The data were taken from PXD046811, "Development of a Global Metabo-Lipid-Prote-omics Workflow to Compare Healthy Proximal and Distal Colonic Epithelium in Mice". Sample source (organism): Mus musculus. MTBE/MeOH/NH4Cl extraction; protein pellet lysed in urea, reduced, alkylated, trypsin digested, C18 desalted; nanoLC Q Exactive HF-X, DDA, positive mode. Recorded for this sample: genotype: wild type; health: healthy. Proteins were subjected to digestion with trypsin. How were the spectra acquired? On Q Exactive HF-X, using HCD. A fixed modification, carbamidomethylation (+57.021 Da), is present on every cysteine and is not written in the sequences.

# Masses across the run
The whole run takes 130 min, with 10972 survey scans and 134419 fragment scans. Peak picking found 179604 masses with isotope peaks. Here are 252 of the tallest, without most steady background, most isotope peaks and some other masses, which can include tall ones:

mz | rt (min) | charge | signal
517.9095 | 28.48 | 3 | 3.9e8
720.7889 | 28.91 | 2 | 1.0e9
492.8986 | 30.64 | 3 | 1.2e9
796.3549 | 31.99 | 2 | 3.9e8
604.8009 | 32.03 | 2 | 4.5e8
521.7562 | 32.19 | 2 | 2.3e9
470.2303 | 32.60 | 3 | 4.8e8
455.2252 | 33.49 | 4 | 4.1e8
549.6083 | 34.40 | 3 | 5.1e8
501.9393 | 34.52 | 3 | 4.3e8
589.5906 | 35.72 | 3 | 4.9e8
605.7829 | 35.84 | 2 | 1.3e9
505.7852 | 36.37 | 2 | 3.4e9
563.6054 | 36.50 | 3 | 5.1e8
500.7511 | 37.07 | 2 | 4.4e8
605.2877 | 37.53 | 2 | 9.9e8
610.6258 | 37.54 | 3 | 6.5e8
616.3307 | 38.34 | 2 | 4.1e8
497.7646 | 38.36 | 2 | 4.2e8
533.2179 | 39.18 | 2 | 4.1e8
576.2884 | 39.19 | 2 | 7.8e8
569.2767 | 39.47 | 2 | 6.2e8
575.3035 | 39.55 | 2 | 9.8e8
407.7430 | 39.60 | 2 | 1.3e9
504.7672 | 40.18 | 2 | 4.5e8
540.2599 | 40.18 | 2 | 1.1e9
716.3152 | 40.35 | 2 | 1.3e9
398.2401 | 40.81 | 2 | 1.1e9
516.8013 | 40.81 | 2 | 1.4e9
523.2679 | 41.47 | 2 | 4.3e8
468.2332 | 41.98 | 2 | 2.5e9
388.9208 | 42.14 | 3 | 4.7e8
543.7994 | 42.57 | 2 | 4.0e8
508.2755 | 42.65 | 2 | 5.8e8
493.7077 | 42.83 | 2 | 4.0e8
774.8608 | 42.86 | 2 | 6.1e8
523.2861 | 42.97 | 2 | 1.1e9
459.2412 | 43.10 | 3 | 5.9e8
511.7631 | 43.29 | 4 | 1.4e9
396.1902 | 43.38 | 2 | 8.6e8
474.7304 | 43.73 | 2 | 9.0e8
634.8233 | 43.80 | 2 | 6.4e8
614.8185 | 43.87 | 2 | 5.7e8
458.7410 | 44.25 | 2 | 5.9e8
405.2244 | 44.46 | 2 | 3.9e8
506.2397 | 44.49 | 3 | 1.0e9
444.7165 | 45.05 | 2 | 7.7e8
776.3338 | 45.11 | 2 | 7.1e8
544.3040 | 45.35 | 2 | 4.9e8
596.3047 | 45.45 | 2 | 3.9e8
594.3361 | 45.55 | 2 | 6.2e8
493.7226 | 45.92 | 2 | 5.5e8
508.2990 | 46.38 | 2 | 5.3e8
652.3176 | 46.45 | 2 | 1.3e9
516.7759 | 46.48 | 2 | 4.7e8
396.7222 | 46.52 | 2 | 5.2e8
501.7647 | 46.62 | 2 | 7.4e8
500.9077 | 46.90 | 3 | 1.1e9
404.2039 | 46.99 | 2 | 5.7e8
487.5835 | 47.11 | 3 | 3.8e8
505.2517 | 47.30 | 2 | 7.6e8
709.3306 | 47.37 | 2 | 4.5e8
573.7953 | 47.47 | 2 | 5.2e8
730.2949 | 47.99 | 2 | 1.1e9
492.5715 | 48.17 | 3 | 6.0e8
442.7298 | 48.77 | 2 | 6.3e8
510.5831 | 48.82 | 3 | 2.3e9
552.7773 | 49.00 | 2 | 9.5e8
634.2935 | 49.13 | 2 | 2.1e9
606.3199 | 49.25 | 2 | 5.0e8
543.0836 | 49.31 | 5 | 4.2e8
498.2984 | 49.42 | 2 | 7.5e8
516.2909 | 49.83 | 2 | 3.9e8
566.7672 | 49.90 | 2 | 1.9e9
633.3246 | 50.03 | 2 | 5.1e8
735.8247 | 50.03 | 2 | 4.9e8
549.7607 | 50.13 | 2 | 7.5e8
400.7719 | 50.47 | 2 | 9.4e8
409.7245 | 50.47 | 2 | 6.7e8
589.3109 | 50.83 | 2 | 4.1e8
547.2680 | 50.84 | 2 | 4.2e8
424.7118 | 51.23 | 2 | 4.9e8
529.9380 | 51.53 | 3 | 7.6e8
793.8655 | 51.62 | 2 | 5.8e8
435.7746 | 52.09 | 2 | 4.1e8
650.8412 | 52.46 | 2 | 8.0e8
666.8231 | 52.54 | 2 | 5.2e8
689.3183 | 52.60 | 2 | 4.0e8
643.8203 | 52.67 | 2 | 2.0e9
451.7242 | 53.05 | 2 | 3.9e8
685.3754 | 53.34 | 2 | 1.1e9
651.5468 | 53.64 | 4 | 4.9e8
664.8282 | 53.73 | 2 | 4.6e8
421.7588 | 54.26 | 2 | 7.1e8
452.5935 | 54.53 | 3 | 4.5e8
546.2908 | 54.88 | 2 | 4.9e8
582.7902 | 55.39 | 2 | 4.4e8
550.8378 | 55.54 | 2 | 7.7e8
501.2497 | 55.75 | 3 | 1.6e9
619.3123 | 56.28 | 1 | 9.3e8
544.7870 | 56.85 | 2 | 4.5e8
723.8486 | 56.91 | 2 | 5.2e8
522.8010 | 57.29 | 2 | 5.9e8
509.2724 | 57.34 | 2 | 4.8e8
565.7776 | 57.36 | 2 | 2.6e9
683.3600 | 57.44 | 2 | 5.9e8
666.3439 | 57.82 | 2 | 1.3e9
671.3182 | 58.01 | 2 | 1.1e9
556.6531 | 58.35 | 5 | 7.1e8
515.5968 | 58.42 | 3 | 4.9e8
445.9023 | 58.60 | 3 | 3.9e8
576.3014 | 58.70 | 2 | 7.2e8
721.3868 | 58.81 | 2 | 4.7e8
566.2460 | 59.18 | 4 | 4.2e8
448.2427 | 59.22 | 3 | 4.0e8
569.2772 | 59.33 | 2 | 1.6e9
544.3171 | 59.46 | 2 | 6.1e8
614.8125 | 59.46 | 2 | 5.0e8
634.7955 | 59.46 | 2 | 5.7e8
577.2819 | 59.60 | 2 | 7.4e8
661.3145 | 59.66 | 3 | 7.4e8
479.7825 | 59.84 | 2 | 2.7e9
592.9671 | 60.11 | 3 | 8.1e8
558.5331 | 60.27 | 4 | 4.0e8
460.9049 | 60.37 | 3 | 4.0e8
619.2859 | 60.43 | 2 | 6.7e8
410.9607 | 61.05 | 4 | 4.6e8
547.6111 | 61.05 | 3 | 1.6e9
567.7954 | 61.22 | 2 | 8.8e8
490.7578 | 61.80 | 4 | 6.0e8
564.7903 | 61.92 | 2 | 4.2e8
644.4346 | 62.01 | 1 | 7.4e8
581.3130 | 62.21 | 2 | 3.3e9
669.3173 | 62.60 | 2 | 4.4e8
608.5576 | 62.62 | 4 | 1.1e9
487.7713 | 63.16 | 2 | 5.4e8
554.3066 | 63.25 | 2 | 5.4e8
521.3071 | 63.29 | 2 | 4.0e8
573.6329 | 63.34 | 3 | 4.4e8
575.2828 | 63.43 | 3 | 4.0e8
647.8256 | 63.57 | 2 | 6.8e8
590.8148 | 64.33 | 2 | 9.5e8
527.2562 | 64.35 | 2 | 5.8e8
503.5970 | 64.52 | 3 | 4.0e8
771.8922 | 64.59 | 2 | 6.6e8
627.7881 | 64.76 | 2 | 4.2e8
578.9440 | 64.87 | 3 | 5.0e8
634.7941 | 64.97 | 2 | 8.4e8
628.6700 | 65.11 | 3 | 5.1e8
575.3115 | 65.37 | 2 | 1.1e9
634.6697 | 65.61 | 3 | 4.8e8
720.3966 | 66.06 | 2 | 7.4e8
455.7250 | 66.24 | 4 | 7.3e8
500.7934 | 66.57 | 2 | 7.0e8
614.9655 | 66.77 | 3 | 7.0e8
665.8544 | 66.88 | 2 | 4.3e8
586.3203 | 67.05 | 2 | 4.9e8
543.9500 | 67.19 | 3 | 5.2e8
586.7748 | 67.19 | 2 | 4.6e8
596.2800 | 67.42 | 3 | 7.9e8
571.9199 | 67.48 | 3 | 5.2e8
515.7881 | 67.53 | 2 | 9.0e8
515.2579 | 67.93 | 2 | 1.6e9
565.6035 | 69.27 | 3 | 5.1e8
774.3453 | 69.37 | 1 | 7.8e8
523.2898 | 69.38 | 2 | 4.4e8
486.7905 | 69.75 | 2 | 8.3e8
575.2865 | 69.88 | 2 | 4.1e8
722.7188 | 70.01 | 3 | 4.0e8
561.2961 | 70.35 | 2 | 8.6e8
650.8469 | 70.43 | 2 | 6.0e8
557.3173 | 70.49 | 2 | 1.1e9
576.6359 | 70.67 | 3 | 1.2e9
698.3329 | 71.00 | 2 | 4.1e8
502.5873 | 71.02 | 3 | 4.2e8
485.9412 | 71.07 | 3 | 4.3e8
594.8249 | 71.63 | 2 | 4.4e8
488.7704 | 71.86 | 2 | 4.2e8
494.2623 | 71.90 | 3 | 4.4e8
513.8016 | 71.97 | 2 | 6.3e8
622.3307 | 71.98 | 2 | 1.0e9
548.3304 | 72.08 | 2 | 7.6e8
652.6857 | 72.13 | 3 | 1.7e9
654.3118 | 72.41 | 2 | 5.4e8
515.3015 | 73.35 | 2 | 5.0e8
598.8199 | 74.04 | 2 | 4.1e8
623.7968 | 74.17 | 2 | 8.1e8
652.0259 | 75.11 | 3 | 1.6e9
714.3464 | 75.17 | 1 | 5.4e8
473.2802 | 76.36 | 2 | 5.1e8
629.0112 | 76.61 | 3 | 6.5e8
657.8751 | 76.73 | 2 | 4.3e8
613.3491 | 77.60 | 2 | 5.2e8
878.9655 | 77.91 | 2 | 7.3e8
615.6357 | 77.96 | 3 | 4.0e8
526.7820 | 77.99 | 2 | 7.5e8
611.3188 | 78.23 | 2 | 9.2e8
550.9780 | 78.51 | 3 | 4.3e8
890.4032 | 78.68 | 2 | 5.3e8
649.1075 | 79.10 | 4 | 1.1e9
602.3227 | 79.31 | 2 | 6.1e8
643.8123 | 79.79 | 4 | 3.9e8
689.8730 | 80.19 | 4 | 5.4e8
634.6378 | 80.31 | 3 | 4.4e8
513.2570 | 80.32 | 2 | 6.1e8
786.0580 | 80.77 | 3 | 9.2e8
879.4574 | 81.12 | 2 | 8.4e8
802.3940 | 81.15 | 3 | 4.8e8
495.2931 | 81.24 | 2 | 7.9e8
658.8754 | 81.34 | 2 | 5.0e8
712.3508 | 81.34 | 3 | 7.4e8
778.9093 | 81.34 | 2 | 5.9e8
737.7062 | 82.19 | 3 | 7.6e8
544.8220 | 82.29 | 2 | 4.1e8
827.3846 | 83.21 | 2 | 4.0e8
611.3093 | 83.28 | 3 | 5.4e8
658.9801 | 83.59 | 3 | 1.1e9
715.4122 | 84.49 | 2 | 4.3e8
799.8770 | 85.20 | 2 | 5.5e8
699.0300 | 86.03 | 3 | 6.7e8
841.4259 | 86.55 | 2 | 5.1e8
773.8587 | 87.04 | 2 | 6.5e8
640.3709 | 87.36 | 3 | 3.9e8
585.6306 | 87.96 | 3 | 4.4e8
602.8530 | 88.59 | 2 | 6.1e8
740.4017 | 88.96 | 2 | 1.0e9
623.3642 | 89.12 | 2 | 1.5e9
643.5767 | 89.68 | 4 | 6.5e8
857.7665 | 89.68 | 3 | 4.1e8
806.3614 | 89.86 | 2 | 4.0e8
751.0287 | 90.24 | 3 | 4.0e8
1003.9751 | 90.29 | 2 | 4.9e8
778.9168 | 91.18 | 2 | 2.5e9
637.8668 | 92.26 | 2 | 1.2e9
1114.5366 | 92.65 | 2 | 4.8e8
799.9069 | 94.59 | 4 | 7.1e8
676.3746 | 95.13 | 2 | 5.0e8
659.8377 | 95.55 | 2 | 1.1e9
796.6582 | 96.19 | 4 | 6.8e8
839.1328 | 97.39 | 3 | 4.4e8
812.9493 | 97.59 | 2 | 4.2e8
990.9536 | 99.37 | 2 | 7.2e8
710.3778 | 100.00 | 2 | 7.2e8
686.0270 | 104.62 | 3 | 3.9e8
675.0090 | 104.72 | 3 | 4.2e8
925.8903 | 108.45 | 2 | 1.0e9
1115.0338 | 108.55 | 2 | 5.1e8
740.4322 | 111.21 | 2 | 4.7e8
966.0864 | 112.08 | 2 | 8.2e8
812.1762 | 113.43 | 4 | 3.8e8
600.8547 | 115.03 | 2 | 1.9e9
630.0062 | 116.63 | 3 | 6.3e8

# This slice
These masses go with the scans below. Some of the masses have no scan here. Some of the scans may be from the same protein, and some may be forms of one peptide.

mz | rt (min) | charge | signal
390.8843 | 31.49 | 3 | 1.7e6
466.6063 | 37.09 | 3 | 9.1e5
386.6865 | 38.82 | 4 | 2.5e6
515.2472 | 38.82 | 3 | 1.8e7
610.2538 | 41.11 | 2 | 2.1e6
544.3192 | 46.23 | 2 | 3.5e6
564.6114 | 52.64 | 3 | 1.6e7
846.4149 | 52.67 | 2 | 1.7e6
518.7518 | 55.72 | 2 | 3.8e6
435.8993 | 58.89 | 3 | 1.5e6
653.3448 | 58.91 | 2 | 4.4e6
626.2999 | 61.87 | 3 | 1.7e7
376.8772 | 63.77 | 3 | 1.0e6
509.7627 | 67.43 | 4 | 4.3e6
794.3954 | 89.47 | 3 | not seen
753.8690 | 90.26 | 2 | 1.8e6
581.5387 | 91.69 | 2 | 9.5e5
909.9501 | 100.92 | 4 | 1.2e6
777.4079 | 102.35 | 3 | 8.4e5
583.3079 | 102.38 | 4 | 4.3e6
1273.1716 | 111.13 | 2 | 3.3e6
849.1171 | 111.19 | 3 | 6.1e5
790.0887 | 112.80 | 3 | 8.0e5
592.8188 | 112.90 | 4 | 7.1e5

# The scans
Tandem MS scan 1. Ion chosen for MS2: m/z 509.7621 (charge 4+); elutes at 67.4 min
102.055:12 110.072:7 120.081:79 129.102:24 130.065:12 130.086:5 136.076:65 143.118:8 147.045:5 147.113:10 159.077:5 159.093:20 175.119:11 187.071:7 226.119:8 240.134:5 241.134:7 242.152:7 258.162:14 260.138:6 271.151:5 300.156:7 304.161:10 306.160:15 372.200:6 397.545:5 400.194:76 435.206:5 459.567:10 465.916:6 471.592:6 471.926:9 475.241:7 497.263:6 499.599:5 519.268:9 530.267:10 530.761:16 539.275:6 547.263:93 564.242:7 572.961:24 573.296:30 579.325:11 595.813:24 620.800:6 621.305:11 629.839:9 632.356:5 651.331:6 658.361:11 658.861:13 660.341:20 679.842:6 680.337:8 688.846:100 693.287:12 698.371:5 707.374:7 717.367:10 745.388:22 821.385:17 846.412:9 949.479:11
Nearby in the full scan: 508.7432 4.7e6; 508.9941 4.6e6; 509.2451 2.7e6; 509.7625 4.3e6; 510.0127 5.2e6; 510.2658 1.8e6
Candidates, best first:
* TTVHHAFPVVTENRGNEK (low)
From: H(+)/Cl(-) exchange transporter 6 (Clcn6, O35454), if the peptide is right
Peak assignments: immonium F (120.081), int(ENR) (400.194), y10^2 (573.296), b11^2 (595.813), y1-H2O (129.102), b12^2 (660.341), immonium E (102.055), y6 (717.367), y1 (147.113), y7 (846.412), int(TVHH) (475.241), immonium H (110.072), b12-H2O^2 (651.331), b11^3 (397.545), y1-NH3 (130.086)

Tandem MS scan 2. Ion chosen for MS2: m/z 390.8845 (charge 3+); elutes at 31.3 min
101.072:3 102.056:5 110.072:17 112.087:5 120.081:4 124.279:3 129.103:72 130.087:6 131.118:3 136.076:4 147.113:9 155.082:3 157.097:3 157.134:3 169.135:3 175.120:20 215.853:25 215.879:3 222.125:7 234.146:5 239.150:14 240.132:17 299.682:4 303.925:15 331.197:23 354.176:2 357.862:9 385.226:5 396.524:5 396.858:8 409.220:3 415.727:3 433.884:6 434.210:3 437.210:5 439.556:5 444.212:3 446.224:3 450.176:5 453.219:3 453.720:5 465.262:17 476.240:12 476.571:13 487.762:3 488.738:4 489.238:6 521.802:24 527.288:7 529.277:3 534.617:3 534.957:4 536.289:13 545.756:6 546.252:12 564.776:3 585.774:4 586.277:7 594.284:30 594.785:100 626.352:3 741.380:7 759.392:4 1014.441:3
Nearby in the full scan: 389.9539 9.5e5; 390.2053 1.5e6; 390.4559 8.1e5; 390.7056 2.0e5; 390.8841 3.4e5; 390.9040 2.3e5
Candidates, best first:
* VPSKDVVDPSK (high)
From: Filamin-B (Flnb, Q80X90)
Peak assignments: y1-H2O (129.103), y3 (331.197), y10^2 (536.289), y10^3 (357.862), y1 (147.113), y7-H2O (741.380), b5 (527.288), y1-NH3 (130.087), y2 (234.146), y7 (759.392), b6 (626.352), y9^2 (487.762), y3-H2O^2 (157.097), y4 (446.224), a2 (169.135)

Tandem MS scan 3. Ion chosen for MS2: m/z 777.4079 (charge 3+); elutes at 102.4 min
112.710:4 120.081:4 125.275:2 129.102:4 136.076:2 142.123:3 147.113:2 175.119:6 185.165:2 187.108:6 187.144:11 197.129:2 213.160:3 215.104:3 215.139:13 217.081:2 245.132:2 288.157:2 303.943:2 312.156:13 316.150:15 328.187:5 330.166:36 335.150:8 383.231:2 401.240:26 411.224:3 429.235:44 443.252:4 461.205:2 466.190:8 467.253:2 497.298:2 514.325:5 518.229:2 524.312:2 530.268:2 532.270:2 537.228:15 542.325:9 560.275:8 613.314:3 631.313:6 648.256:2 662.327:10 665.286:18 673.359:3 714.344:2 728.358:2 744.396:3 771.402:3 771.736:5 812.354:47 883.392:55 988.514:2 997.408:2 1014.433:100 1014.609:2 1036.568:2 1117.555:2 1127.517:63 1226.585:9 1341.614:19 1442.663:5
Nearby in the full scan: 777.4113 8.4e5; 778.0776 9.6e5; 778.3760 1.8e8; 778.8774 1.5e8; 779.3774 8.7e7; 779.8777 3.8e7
Candidates, best first:
* QMKLENVSVALEFLDHESIK (high)
From: Filamin-B (Flnb, Q80X90)
Peak assignments: precursor-NH3^3 (771.736), y1-H2O (129.102), immonium F (120.081), y13^2 (744.396), precursor-H2O^3 (771.402), y8 (988.514), y6 (728.358), y9 (1117.555), y1 (147.113)
Looks chimeric with: ITDVIMAFQAMCR/2 at m/z 778.37, with y1 (175.119), b2 (215.139), b3 (330.166), y2 (335.150), b4 (429.235), y3 (466.190), y4 (537.228), y5 (665.286), b6 (673.359), y6 (812.354), y7 (883.392), y8 (1014.433), y9 (1127.517), y10 (1226.585), y11 (1341.614), y12 (1442.663)

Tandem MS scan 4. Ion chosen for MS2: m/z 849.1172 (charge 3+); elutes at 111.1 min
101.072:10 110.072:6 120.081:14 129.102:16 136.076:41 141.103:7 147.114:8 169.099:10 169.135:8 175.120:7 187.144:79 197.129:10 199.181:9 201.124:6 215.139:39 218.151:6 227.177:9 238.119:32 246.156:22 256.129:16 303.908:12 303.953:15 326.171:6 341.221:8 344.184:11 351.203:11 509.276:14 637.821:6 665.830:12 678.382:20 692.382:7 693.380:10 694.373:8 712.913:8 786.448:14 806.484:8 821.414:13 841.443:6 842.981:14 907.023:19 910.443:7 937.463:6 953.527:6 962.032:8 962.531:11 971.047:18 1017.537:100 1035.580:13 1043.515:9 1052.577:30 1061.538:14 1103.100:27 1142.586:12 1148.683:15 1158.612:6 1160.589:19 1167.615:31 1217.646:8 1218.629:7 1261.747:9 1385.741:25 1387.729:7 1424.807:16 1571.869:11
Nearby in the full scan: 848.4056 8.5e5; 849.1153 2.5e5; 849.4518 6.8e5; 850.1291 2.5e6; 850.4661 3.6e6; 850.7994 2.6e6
Candidates, best first:
* VTASGPGLSAYGVPASLPVEFAIDAR (high)
From: Filamin-B (Flnb, Q80X90)
Peak assignments: y9 (1017.537), immonium Y (136.076), int(PAS-H2O) (238.119), y13 (1385.741), y2 (246.156), b13 (1160.589), int(PAS) (256.129), y9^2 (509.276), immonium F (120.081), b12 (1061.538), y7 (821.414), b13-H2O (1142.586), y13^2 (693.380), b12-H2O (1043.515), y11 (1217.646), y6 (692.382), y1 (175.120), b10 (841.443), int(PVE) (326.171), b2 (201.124)

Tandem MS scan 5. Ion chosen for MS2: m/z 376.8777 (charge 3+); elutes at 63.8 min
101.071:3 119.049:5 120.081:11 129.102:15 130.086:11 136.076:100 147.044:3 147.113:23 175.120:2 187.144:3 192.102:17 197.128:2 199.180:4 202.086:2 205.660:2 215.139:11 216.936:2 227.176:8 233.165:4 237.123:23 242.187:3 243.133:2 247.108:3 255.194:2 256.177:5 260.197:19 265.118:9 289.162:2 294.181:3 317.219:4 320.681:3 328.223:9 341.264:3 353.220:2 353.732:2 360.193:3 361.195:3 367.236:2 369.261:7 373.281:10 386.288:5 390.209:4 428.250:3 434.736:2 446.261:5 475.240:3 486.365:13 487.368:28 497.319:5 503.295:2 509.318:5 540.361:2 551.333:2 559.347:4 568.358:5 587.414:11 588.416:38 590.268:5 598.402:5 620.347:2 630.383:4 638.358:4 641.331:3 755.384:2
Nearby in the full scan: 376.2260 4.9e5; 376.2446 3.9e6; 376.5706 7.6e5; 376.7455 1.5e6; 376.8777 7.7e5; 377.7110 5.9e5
Candidates, best first:
* IFLDHIGGTR (high)
From: Protein yippee-like 5 (Ypel5, P62700)
Peak assignments: immonium F (120.081), a2 (233.165), y4 (390.209), y6^2 (320.681), y8^2 (434.736), y5 (503.295), y1 (175.120), y7 (755.384)

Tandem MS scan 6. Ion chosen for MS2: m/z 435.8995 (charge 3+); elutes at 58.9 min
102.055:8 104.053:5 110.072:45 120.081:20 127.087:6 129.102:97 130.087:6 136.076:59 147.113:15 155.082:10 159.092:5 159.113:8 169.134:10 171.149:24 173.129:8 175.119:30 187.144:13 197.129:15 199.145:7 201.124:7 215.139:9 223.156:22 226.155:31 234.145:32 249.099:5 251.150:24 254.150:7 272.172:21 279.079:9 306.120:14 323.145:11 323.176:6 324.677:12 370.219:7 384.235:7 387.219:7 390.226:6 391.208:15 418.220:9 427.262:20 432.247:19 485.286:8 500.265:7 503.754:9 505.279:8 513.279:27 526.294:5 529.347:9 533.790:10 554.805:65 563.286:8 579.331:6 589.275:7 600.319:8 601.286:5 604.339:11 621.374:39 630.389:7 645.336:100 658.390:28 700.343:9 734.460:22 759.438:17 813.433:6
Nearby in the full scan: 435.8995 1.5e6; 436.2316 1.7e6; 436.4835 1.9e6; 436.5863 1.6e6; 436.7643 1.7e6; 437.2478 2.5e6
Candidates, best first:
* LSVTNMEDLKR (high)
From: Diacylglycerol lipase-beta (Daglb, Q91WC9)
Peak assignments: y1 (175.119), y8^2 (503.754), immonium E (102.055), a2 (173.129), b2 (201.124), immonium M (104.053)
Looks chimeric with: LRNEYGPVLHMPTSK/4 at m/z 436.23, with y1 (147.113), y2 (234.145), b3 (384.235), y4 (432.247), b4 (513.279), y5 (563.286), y6 (700.343), y7 (813.433)

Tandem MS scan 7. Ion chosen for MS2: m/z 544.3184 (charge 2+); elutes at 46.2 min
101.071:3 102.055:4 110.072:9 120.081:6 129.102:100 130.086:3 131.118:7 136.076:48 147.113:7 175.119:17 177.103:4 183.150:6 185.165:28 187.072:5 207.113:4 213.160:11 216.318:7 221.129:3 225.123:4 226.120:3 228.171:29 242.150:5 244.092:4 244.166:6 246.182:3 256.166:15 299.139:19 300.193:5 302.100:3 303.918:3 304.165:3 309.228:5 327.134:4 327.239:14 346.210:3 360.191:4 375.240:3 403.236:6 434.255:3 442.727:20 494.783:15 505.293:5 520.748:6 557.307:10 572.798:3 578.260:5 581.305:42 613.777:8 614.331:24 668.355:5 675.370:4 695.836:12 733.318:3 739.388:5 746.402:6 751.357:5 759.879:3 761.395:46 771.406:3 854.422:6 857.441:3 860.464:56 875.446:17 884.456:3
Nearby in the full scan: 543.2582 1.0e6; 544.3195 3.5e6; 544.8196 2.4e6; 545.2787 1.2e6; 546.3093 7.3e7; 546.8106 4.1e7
Candidates, best first:
* VKVFGPGVER (very high)
From: Filamin-B (Flnb, Q80X90)
Peak assignments: y8 (860.464), y7 (761.395), b2 (228.171), y6 (614.331), y1 (175.119), y9^2 (494.783), b3 (327.239), y5 (557.307), immonium F (120.081), b3-H2O (309.228), immonium E (102.055), y2 (304.165), int(KVF) (375.240)
Looks chimeric with: VIEASEIQAK/2 at m/z 544.30, with y1 (147.113), b2 (213.160), y3 (346.210), y6 (675.370), y7 (746.402), y8 (875.446)

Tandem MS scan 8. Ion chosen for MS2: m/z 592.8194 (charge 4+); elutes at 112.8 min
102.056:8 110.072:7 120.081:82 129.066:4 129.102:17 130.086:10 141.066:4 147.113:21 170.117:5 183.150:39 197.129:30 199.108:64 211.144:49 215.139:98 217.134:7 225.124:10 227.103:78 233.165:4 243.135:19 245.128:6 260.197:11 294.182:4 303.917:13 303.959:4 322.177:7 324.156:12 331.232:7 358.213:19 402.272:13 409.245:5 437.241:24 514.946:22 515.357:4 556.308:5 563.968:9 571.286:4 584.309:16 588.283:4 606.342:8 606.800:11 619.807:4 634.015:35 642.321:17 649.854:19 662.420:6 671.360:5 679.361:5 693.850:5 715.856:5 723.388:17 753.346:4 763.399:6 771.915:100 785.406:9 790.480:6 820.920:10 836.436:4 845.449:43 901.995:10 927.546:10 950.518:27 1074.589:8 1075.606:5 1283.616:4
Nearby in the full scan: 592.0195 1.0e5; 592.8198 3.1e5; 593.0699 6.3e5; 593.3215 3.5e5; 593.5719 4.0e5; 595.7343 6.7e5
Candidates, best first:
* ELPEPLFPFSHFHQFIAAIK (very high)
From: Rho GTPase-activating protein 27 (Arhgap27, A2AB59)
Peak assignments: y13^2 (771.915), a2 (215.139), immonium F (120.081), int(PE) (227.103), int(PE-CO) (199.108), int(LP) (211.144), y14^2 (845.449), int(LP-CO) (183.150), y16^3 (634.015), y16^2 (950.518), int(LPEP) (437.241), y13^3 (514.946), y1 (147.113), y11^2 (649.854), int(PLF) (358.213), b2 (243.135), y1-H2O (129.102), y12^2 (723.388), int(PEPLF) (584.309), y4 (402.272), int(PEP) (324.156), y2 (260.197), y1-NH3 (130.086), y8 (927.546), b2-H2O (225.124), y15^2 (901.995), y14^3 (563.968), a1 (102.056), y10^2 (606.342), y3 (331.232), immonium H (110.072), b3-H2O (322.177), int(FP-CO) (217.134), y13-NH3^2 (763.399), y6 (662.420), y7 (790.480), int(FP) (245.128), b6 (679.361), y14-H2O^2 (836.436), y5 (515.357), int(PFSHFH) (753.346)

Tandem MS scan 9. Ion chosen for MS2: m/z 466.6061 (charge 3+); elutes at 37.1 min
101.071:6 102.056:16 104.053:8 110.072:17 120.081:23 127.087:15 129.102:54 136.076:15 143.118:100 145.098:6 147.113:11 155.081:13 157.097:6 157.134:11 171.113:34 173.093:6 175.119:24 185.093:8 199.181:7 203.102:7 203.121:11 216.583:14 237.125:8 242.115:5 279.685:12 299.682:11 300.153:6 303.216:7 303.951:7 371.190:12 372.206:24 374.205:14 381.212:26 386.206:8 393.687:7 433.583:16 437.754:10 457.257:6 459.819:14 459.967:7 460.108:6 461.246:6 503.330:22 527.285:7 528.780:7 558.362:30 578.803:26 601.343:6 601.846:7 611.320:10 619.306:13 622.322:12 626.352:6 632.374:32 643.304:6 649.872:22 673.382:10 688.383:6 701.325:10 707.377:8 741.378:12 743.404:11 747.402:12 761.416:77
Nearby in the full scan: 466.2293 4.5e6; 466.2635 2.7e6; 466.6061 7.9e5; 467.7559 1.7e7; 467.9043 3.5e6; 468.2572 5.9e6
Compared with scan 2, the neutral mass is about 227.16 Da heavier. The peaks in common include that scan's b5, b6 and y1. Moved by the same mass, divided by the ion's charge: that scan's y3 to 558.362 (y5 here), y4 to 673.382 (y6 here), y9^2 to 601.343 (y11^2 here), y10^2 to 649.872 (y12^2 here), y10^3 to 433.583 (y12^3 here).
Candidates, best first:
* VPSKDVVDPSKVK (high)
From: Filamin-B (Flnb, Q80X90)
Peak assignments: y1-H2O (129.102), y5 (558.362), y12^2 (649.872), y12^3 (433.583), y5^2 (279.685), y1 (147.113), y6 (673.382), y11^2 M+1 (601.846), b5 (527.285), y11^2 (601.343), b6 (626.352)

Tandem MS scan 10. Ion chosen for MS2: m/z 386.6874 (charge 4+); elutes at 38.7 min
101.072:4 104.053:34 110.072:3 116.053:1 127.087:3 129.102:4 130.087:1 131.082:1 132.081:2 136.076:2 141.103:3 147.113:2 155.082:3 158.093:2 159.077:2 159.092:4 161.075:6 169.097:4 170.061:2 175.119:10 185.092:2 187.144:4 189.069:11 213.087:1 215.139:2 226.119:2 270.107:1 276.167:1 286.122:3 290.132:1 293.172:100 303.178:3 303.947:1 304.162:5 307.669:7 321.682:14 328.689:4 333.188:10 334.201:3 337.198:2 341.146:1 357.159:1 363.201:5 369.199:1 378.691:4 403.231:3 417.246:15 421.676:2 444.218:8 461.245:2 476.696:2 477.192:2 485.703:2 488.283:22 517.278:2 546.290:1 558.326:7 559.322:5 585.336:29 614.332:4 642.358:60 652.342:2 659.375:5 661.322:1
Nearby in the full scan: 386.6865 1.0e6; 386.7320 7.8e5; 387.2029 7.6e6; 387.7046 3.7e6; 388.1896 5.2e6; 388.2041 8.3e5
Candidates, best first:
* WMYHHSQLQGTR (very high)
From: Aflatoxin B1 aldehyde reductase member 2 (Akr7a2, Q8CG76)
Peak assignments: immonium M (104.053), y3 (333.188), y1 (175.119), y4-NH3 (444.218), immonium W (159.092), immonium Q (101.072), immonium H (110.072), b6^2 (421.676), y1-NH3 (158.093), y4 (461.245), b7-NH3^2 (477.192), b7^2 (485.703), immonium Y (136.076), b7-H2O^2 (476.696), y2 (276.167), a2 (290.132)
Looks chimeric with: MGPAIER/2 at m/z 387.20, with b2 (189.069), b3 (286.122), y2 (304.162), b4 (357.159), y3 (417.246), y4 (488.283), y5 (585.336), y6 (642.358)

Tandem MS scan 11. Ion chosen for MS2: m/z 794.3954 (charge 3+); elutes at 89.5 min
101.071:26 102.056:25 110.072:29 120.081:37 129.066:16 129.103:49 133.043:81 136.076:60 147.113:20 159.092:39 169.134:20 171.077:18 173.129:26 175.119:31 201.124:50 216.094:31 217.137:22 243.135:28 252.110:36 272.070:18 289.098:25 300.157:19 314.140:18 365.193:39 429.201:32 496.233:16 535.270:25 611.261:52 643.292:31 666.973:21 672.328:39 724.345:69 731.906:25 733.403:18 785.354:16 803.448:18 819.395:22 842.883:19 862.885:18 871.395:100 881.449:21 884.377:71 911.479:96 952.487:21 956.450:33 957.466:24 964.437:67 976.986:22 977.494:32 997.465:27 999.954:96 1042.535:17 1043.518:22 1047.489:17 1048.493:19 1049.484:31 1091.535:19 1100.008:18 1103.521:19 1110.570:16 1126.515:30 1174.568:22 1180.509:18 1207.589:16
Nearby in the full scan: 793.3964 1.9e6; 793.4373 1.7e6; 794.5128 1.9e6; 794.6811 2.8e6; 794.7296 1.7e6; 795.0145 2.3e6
Candidates, best first:
* ADIEMPFDPSKVVASGPGLEHGK (high)
From: Filamin-B (Flnb, Q80X90)
Peak assignments: y18^2 (911.479), y1-H2O (129.103), immonium F (120.081), b4 (429.201), immonium H (110.072), immonium E (102.056), y15^2 (731.906), y9 (881.449), y10 (952.487), y1 (147.113), b3 (300.157)
Looks chimeric with: NHIMDLCIECQANQASATSEECTVAWGVCNHAFHFHCISR/6 at m/z 794.35, with y1 (175.119), b2 (252.110), b3 (365.193), b4 (496.233), y4 (535.270), b5 (611.261), y5 (672.328), b6 (724.345), y6 (819.395), b7 (884.377), y7 (956.450), b8 (997.465), y8 (1103.521)

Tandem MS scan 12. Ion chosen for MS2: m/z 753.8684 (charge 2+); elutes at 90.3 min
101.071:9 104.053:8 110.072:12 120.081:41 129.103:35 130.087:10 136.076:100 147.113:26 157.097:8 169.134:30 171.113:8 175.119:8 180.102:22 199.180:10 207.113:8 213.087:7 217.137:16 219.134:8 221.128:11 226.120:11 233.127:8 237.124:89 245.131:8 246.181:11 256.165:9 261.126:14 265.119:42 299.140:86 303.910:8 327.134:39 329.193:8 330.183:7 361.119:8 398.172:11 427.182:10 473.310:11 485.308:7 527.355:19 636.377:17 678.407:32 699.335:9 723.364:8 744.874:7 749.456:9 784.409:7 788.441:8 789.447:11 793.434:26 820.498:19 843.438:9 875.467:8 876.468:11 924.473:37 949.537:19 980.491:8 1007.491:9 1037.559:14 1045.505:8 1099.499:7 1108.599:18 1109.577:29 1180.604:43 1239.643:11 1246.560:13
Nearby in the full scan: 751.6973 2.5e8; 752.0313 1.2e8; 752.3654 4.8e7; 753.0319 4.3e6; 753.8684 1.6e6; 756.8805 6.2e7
Candidates, best first:
* YYACEALYNIVK (very high)
From: Protein VAC14 homolog (Vac14, Q80WQ2)
Peak assignments: immonium Y (136.076), a2 (299.140), y10 (1180.604), b2 (327.134), y1-H2O (129.103), y9 (1109.577), y1 (147.113), y8 (949.537), y7 (820.498), y5 (636.377), b3 (398.172), y4 (473.310), y2 (246.181), y1-NH3 (130.087), y6 (749.456), int(ACE) (361.119)

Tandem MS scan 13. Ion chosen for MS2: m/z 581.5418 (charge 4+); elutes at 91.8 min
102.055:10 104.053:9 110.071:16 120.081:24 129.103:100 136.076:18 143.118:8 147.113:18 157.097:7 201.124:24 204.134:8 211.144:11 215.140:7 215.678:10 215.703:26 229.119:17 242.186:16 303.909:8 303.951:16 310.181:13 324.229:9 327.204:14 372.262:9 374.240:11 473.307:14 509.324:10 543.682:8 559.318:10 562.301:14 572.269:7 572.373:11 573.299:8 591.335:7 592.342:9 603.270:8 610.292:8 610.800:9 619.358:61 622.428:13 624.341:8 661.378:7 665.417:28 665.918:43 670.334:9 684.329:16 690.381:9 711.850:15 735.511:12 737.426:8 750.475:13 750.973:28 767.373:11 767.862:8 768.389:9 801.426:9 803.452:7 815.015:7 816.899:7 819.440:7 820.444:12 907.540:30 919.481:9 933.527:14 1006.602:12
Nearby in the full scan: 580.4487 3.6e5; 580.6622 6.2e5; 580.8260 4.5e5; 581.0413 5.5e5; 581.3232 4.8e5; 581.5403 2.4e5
Candidates, best first:
* SQKGDSPSIDYTELLQHFEK with an M+1 precursor (moderate)
From: Protein VAC14 homolog (Vac14, Q80WQ2), if the peptide is right
Peak assignments: y1-H2O (129.103), immonium F (120.081), y1 (147.113), immonium Y (136.076), immonium H (110.071), y11^2 (711.850), immonium E (102.055), y6 (801.426), y12^2 (768.389), y5-H2O (670.334), b6 (603.270)

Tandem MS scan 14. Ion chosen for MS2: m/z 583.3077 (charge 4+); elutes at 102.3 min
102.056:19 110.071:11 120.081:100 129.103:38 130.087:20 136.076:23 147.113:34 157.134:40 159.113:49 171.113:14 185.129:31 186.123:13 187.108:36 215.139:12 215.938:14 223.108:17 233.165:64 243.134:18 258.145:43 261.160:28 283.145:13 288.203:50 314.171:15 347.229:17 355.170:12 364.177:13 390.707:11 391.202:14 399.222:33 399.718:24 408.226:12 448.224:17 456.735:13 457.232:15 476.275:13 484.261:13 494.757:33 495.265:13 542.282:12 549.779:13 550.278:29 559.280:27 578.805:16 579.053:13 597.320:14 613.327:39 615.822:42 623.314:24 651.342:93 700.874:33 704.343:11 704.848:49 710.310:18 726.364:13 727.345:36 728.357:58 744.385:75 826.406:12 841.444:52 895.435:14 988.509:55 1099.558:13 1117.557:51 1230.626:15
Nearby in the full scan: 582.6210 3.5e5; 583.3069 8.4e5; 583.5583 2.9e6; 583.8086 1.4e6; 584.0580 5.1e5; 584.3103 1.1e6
Same neutral mass as scan 3, at another charge and at about the same time. The peaks in common include that scan's y1, y6, y8 and y9.
Candidates, best first:
* QMKLENVSVALEFLDHESIK (very high)
From: Filamin-B (Flnb, Q80X90)
Peak assignments: immonium F (120.081), y11^2 (651.342), int(FL-CO) (233.165), y6 (728.357), y8 (988.509), y7 (841.444), y9 (1117.557), int(VS-CO) (159.113), int(SVA) (258.145), y10^2 (615.822), int(AL-CO) (157.134), y5 (613.327), y1-H2O (129.103), int(VS) (187.108), b6-NH3 (727.345), y1 (147.113), y12^2 (700.874), y8^2 (494.757), int(AL) (185.129), y9-H2O^2 (550.278), int(FL) (261.160), y9^2 (559.280), y1-NH3 (130.087), immonium E (102.056), int(LE) (243.134), y3 (347.229), precursor-H2O^4 (578.805), int(ALE) (314.171), b8-NH3^2 (457.232), y10 (1230.626), int(VA) (171.113), precursor-NH3^4 (579.053), b6-NH3^2 (364.177), b6-H2O (726.364), b8-H2O^2 (456.735), y4 (476.275), b4-NH3 (484.261), b7-NH3 (826.406), int(LE-CO) (215.139), b10-NH3^2 (542.282), immonium H (110.071)

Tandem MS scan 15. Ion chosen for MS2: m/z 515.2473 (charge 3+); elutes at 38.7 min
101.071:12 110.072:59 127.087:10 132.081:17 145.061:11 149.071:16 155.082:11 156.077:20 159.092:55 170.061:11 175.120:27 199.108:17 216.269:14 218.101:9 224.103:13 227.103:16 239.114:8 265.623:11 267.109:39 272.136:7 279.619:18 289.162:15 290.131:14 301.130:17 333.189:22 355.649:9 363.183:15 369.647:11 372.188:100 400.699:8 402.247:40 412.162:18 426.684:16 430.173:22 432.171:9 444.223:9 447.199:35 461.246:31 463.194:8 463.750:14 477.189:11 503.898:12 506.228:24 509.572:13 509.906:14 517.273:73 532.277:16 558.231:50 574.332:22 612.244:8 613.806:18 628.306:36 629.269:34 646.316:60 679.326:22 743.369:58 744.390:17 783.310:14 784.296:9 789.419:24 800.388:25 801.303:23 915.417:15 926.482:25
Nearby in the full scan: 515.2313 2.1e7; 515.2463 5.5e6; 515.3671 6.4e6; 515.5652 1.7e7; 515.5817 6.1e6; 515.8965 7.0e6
Same neutral mass as scan 10, at another charge and at about the same time. Recurring here: scan 10's y1, y3 and y4.
Candidates, best first:
* WMYHHSQLQGTR (very high)
From: Aflatoxin B1 aldehyde reductase member 2 (Akr7a2, Q8CG76)
Peak assignments: immonium H (110.072), immonium W (159.092), y4 (461.246), y1 (175.120), y8 (926.482), y7 (789.419), y5 (574.332), y11^2 (679.326), y3 (333.189), y10^2 (613.806), y9^2 (532.277), precursor-NH3^3 M+1 (509.906), a2 (290.131), precursor-NH3^3 (509.572), immonium Q (101.071), b7-NH3^2 (477.189), y4-NH3 (444.223), int(MYH) (432.171)

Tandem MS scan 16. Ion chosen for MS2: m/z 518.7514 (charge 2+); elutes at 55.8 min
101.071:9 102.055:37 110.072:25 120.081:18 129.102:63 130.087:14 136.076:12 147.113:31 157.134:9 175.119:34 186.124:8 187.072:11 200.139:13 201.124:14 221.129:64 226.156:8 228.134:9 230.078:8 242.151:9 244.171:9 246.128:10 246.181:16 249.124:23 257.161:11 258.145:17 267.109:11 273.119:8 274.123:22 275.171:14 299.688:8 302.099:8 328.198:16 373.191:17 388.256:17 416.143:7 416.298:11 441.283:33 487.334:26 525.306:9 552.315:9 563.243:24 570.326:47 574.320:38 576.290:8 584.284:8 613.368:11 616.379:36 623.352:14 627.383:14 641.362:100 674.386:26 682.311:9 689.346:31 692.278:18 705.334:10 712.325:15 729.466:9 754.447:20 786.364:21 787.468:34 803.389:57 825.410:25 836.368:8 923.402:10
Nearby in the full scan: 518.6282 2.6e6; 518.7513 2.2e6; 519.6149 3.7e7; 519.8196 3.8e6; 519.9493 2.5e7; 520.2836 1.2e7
Candidates, best first:
* LSMEQICR (high)
From: Serine/threonine-protein kinase SIK3 (Sik3, Q6P4S6)
Peak assignments: immonium E (102.055), y1 (175.119), b2 (201.124), y7 (923.402), y5 (705.334), immonium Q (101.071), y6 (836.368), y4 (576.290)
Looks chimeric with: KGAAIEALNDGELQK/3 at m/z 519.62, with y1 (147.113), b2 (186.124), b3 (257.161), y2 (275.171), b4 (328.198), y3 (388.256), b5 (441.283), b6 (570.326), y5 (574.320), b7 (641.362), y6 (689.346), b8 (754.447), y7 (803.389)

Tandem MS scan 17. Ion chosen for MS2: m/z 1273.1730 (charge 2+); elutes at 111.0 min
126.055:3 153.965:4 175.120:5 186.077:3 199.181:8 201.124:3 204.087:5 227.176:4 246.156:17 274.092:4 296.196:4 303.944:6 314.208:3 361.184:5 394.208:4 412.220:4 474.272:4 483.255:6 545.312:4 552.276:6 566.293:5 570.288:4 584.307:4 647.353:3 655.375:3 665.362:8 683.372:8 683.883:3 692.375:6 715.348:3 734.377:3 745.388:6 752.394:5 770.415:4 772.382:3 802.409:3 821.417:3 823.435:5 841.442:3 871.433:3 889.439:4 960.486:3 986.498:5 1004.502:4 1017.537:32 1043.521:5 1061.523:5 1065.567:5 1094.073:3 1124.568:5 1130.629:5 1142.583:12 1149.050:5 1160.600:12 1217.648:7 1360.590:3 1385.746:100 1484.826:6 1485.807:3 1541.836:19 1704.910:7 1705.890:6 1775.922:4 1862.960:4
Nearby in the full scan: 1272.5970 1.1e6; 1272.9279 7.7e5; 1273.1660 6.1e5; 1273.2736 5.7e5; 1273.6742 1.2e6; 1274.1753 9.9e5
Same neutral mass as scan 4, in a different charge state and at about the same time. Shared peaks include scan 4's b13, y1, y2, y6, y7, y9, y11 and y13.
Candidates, best first:
* VTASGPGLSAYGVPASLPVEFAIDAR (very high)
From: Filamin-B (Flnb, Q80X90)
Peak assignments: y13 (1385.746), y9 (1017.537), y15 (1541.836), y2 (246.156), b13 (1160.600), b13-H2O (1142.583), b8-H2O (665.362), b8 (683.372), y11 (1217.648), y16 (1704.910), b7-H2O (552.276), y6 (692.375), y14 (1484.826), b12 (1061.523), b10-H2O (823.435), b9-H2O (752.394), y1 (175.120), b12-H2O (1043.521), b11-H2O (986.498), y3 (361.184), y10 (1130.629), y21^2 (1065.567), y5 (545.312), b7 (570.288), b11 (1004.502), b9 (770.415), y18 (1862.960), y4 (474.272), y17 (1775.922), b10 (841.442), y7 (821.417), a8 (655.375), y22^2 (1094.073), b2 (201.124)

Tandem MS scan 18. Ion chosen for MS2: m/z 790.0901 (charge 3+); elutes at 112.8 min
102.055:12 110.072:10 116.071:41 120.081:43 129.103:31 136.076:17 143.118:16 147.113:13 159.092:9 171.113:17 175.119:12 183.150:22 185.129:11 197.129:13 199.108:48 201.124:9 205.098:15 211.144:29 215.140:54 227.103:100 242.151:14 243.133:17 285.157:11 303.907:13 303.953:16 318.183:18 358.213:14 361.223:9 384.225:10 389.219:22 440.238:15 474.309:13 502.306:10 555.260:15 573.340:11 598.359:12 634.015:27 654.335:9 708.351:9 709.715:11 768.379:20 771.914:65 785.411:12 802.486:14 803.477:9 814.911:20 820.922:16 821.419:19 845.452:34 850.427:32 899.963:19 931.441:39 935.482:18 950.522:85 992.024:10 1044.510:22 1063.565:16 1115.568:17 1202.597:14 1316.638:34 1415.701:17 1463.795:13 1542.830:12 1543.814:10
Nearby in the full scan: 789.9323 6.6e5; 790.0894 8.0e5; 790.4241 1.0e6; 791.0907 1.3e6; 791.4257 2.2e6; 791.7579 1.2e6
The same neutral mass as scan 8, in a different charge state and at about the same time. Shared peaks include scan 8's b2, y1, y13^2, y14^2 and y16^2.
Candidates, best first:
* ELPEPLFPFSHFHQFIAAIK (high)
From: Rho GTPase-activating protein 27 (Arhgap27, A2AB59)
Peak assignments: y16^2 (950.522), y13^2 (771.914), a2 (215.140), immonium F (120.081), y14^2 (845.452), y1-H2O (129.103), b2 (243.133), y18^2 (1063.565), int(PLF) (358.213), y1 (147.113), a1 (102.055), y13 (1542.830), immonium H (110.072)
Looks chimeric with: FGLALAVAGGVVNSALYNVDAGHR/3 at m/z 791.09, with y1 (175.119), b2 (205.098), b3 (318.183), b4 (389.219), y4 (440.238), b5 (502.306), b6 (573.340), y6 (654.335), y7 (768.379), y8 (931.441), y10 (1115.568), y11 (1202.597), y12 (1316.638), y13 (1415.701)

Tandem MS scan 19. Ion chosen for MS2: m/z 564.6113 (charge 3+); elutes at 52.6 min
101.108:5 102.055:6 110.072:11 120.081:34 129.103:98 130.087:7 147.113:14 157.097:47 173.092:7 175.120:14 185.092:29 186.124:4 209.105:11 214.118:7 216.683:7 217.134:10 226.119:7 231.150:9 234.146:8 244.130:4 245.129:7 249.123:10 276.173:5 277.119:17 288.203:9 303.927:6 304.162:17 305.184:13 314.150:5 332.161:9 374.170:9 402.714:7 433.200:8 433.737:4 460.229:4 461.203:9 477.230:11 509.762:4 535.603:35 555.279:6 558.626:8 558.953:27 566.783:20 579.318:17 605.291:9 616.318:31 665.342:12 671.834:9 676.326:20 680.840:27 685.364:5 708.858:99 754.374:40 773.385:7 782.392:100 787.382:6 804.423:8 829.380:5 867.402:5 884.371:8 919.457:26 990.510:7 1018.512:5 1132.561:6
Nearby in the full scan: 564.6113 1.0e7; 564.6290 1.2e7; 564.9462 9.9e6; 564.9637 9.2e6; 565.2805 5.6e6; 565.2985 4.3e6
Candidates, best first:
* SPFEVNVDKAQGDASK (very high)
From: Filamin-B (Flnb, Q80X90)
Peak assignments: y1-H2O (129.103), a2 (157.097), y14^2 (754.374), y15^3 (535.603), immonium F (120.081), y12^2 (616.318), b2 (185.092), y13^2 (680.840), y9 (919.457), y11^2 (566.783), y7 (676.326), a3 (304.162), int(FE) (277.119), y1 (147.113), y3 (305.184), y5 (477.230), int(PF-CO) (217.134), int(FE-CO) (249.123), y6 (605.291), int(PFE) (374.170), y13-H2O^2 (671.834), b3 (332.161), b4 (461.203), y2 (234.146), y8 (804.423), y1-NH3 (130.087), int(PF) (245.129), y8^2 (402.714), int(VN) (214.118), b7 (773.385), y11 (1132.561), immonium E (102.055), b3-H2O (314.150), y10 (1018.512), immonium K (101.108), y10^2 (509.762), y9^2 (460.229), int(VN-CO) (186.124), int(DK) (244.130)

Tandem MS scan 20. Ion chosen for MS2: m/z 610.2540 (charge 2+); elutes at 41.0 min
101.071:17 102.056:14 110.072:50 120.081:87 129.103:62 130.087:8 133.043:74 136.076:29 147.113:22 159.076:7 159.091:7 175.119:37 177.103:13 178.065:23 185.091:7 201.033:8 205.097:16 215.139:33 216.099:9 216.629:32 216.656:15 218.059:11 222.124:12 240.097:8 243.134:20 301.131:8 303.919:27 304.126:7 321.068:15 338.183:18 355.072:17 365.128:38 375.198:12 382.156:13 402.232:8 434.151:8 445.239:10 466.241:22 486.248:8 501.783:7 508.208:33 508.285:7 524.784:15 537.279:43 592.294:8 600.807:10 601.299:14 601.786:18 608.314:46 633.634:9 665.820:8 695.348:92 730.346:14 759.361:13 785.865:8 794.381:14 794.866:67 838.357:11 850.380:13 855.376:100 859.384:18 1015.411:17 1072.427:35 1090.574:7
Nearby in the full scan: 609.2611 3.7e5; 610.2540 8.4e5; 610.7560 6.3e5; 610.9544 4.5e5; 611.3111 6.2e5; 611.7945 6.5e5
Candidates, best first:
* FGCCSAAQYR (very high)
From: Diacylglycerol lipase-beta (Daglb, Q91WC9)
Peak assignments: y7 (855.376), y6 (695.348), immonium F (120.081), immonium C(cam) (133.043), y5 (608.314), y4 (537.279), b3 (365.128), y1 (175.119), y9 (1072.427), y8^2 (508.208), immonium Y (136.076), y3 (466.241), y2 (338.183), y8 (1015.411), immonium Q (101.071), b2 (205.097), int(CC) (321.068), a2 (177.103), y7-NH3 (838.357), int(GC) (218.059), int(SA) (159.076)

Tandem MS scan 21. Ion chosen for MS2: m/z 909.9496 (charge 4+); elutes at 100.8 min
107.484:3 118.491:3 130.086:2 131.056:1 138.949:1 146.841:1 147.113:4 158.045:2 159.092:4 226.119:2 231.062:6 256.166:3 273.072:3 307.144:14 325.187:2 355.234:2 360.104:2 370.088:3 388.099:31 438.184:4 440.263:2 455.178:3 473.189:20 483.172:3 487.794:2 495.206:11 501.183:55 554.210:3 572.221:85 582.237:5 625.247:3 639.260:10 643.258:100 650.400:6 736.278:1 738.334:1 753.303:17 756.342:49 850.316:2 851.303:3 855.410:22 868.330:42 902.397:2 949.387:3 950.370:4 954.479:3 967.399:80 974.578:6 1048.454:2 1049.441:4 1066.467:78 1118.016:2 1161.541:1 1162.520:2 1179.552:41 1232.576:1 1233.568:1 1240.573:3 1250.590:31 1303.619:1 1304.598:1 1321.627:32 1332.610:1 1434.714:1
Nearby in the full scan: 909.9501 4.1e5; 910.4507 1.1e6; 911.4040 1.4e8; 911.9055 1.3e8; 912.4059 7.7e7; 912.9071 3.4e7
Candidates, best first:
* LEDQHGKPYFYNPEDSSVQWELPQVPIPAPR (low)
From: Rho GTPase-activating protein 27 (Arhgap27, A2AB59), if the peptide is right
Peak assignments: y9 (974.578), y6 (650.400), immonium W (159.092), b19^2 (1118.016), y9^2 (487.794), y4 (440.263), b12-NH3^2 (738.334)

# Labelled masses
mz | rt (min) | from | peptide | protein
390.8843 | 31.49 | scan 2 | VPSKDVVDPSK | Flnb
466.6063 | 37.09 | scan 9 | VPSKDVVDPSKVK | Flnb
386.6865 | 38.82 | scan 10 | WMYHHSQLQGTR | Akr7a2
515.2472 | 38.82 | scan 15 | WMYHHSQLQGTR | Akr7a2
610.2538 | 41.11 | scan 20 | FGCCSAAQYR | Daglb
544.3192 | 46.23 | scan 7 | VKVFGPGVER | Flnb
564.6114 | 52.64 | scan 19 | SPFEVNVDKAQGDASK | Flnb
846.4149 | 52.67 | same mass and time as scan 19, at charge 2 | SPFEVNVDKAQGDASK | Flnb
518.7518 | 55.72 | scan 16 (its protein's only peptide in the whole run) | LSMEQICR | Sik3 (rests on one peptide)
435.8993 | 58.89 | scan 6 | LSVTNMEDLKR | Daglb
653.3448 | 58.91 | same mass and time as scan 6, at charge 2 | LSVTNMEDLKR | Daglb
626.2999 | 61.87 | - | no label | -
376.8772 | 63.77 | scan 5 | IFLDHIGGTR | Ypel5
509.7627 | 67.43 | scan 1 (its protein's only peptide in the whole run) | TTVHHAFPVVTENRGNEK (uncertain) | Clcn6, if the peptide is right (rests on one peptide)
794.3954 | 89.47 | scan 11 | ADIEMPFDPSKVVASGPGLEHGK | Flnb
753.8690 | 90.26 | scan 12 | YYACEALYNIVK | Vac14
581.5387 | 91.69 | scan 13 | SQKGDSPSIDYTELLQHFEK with an M+1 precursor (uncertain) | Vac14, if the peptide is right
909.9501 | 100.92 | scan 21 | LEDQHGKPYFYNPEDSSVQWELPQVPIPAPR (uncertain) | Arhgap27, if the peptide is right
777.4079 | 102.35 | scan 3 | QMKLENVSVALEFLDHESIK | Flnb
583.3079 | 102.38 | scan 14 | QMKLENVSVALEFLDHESIK | Flnb
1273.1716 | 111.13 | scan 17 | VTASGPGLSAYGVPASLPVEFAIDAR | Flnb
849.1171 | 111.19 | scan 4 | VTASGPGLSAYGVPASLPVEFAIDAR | Flnb
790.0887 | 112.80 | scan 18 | ELPEPLFPFSHFHQFIAAIK | Arhgap27
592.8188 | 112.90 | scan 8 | ELPEPLFPFSHFHQFIAAIK | Arhgap27

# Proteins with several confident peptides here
- Scans 2, 3, 4, 7, 9, 11, 14, 17 and 19: 7 peptides of Filamin-B (Flnb, Q80X90). These scans cover residues 74-93, 341-356, 745-754, 1125-1147, 1413-1425 and 1520-1545 of its 2602 residues.
- Scans 6 and 20: 2 peptides of Diacylglycerol lipase-beta (Daglb, Q91WC9). These scans cover residues 500-510 and 607-616 of its 669 residues.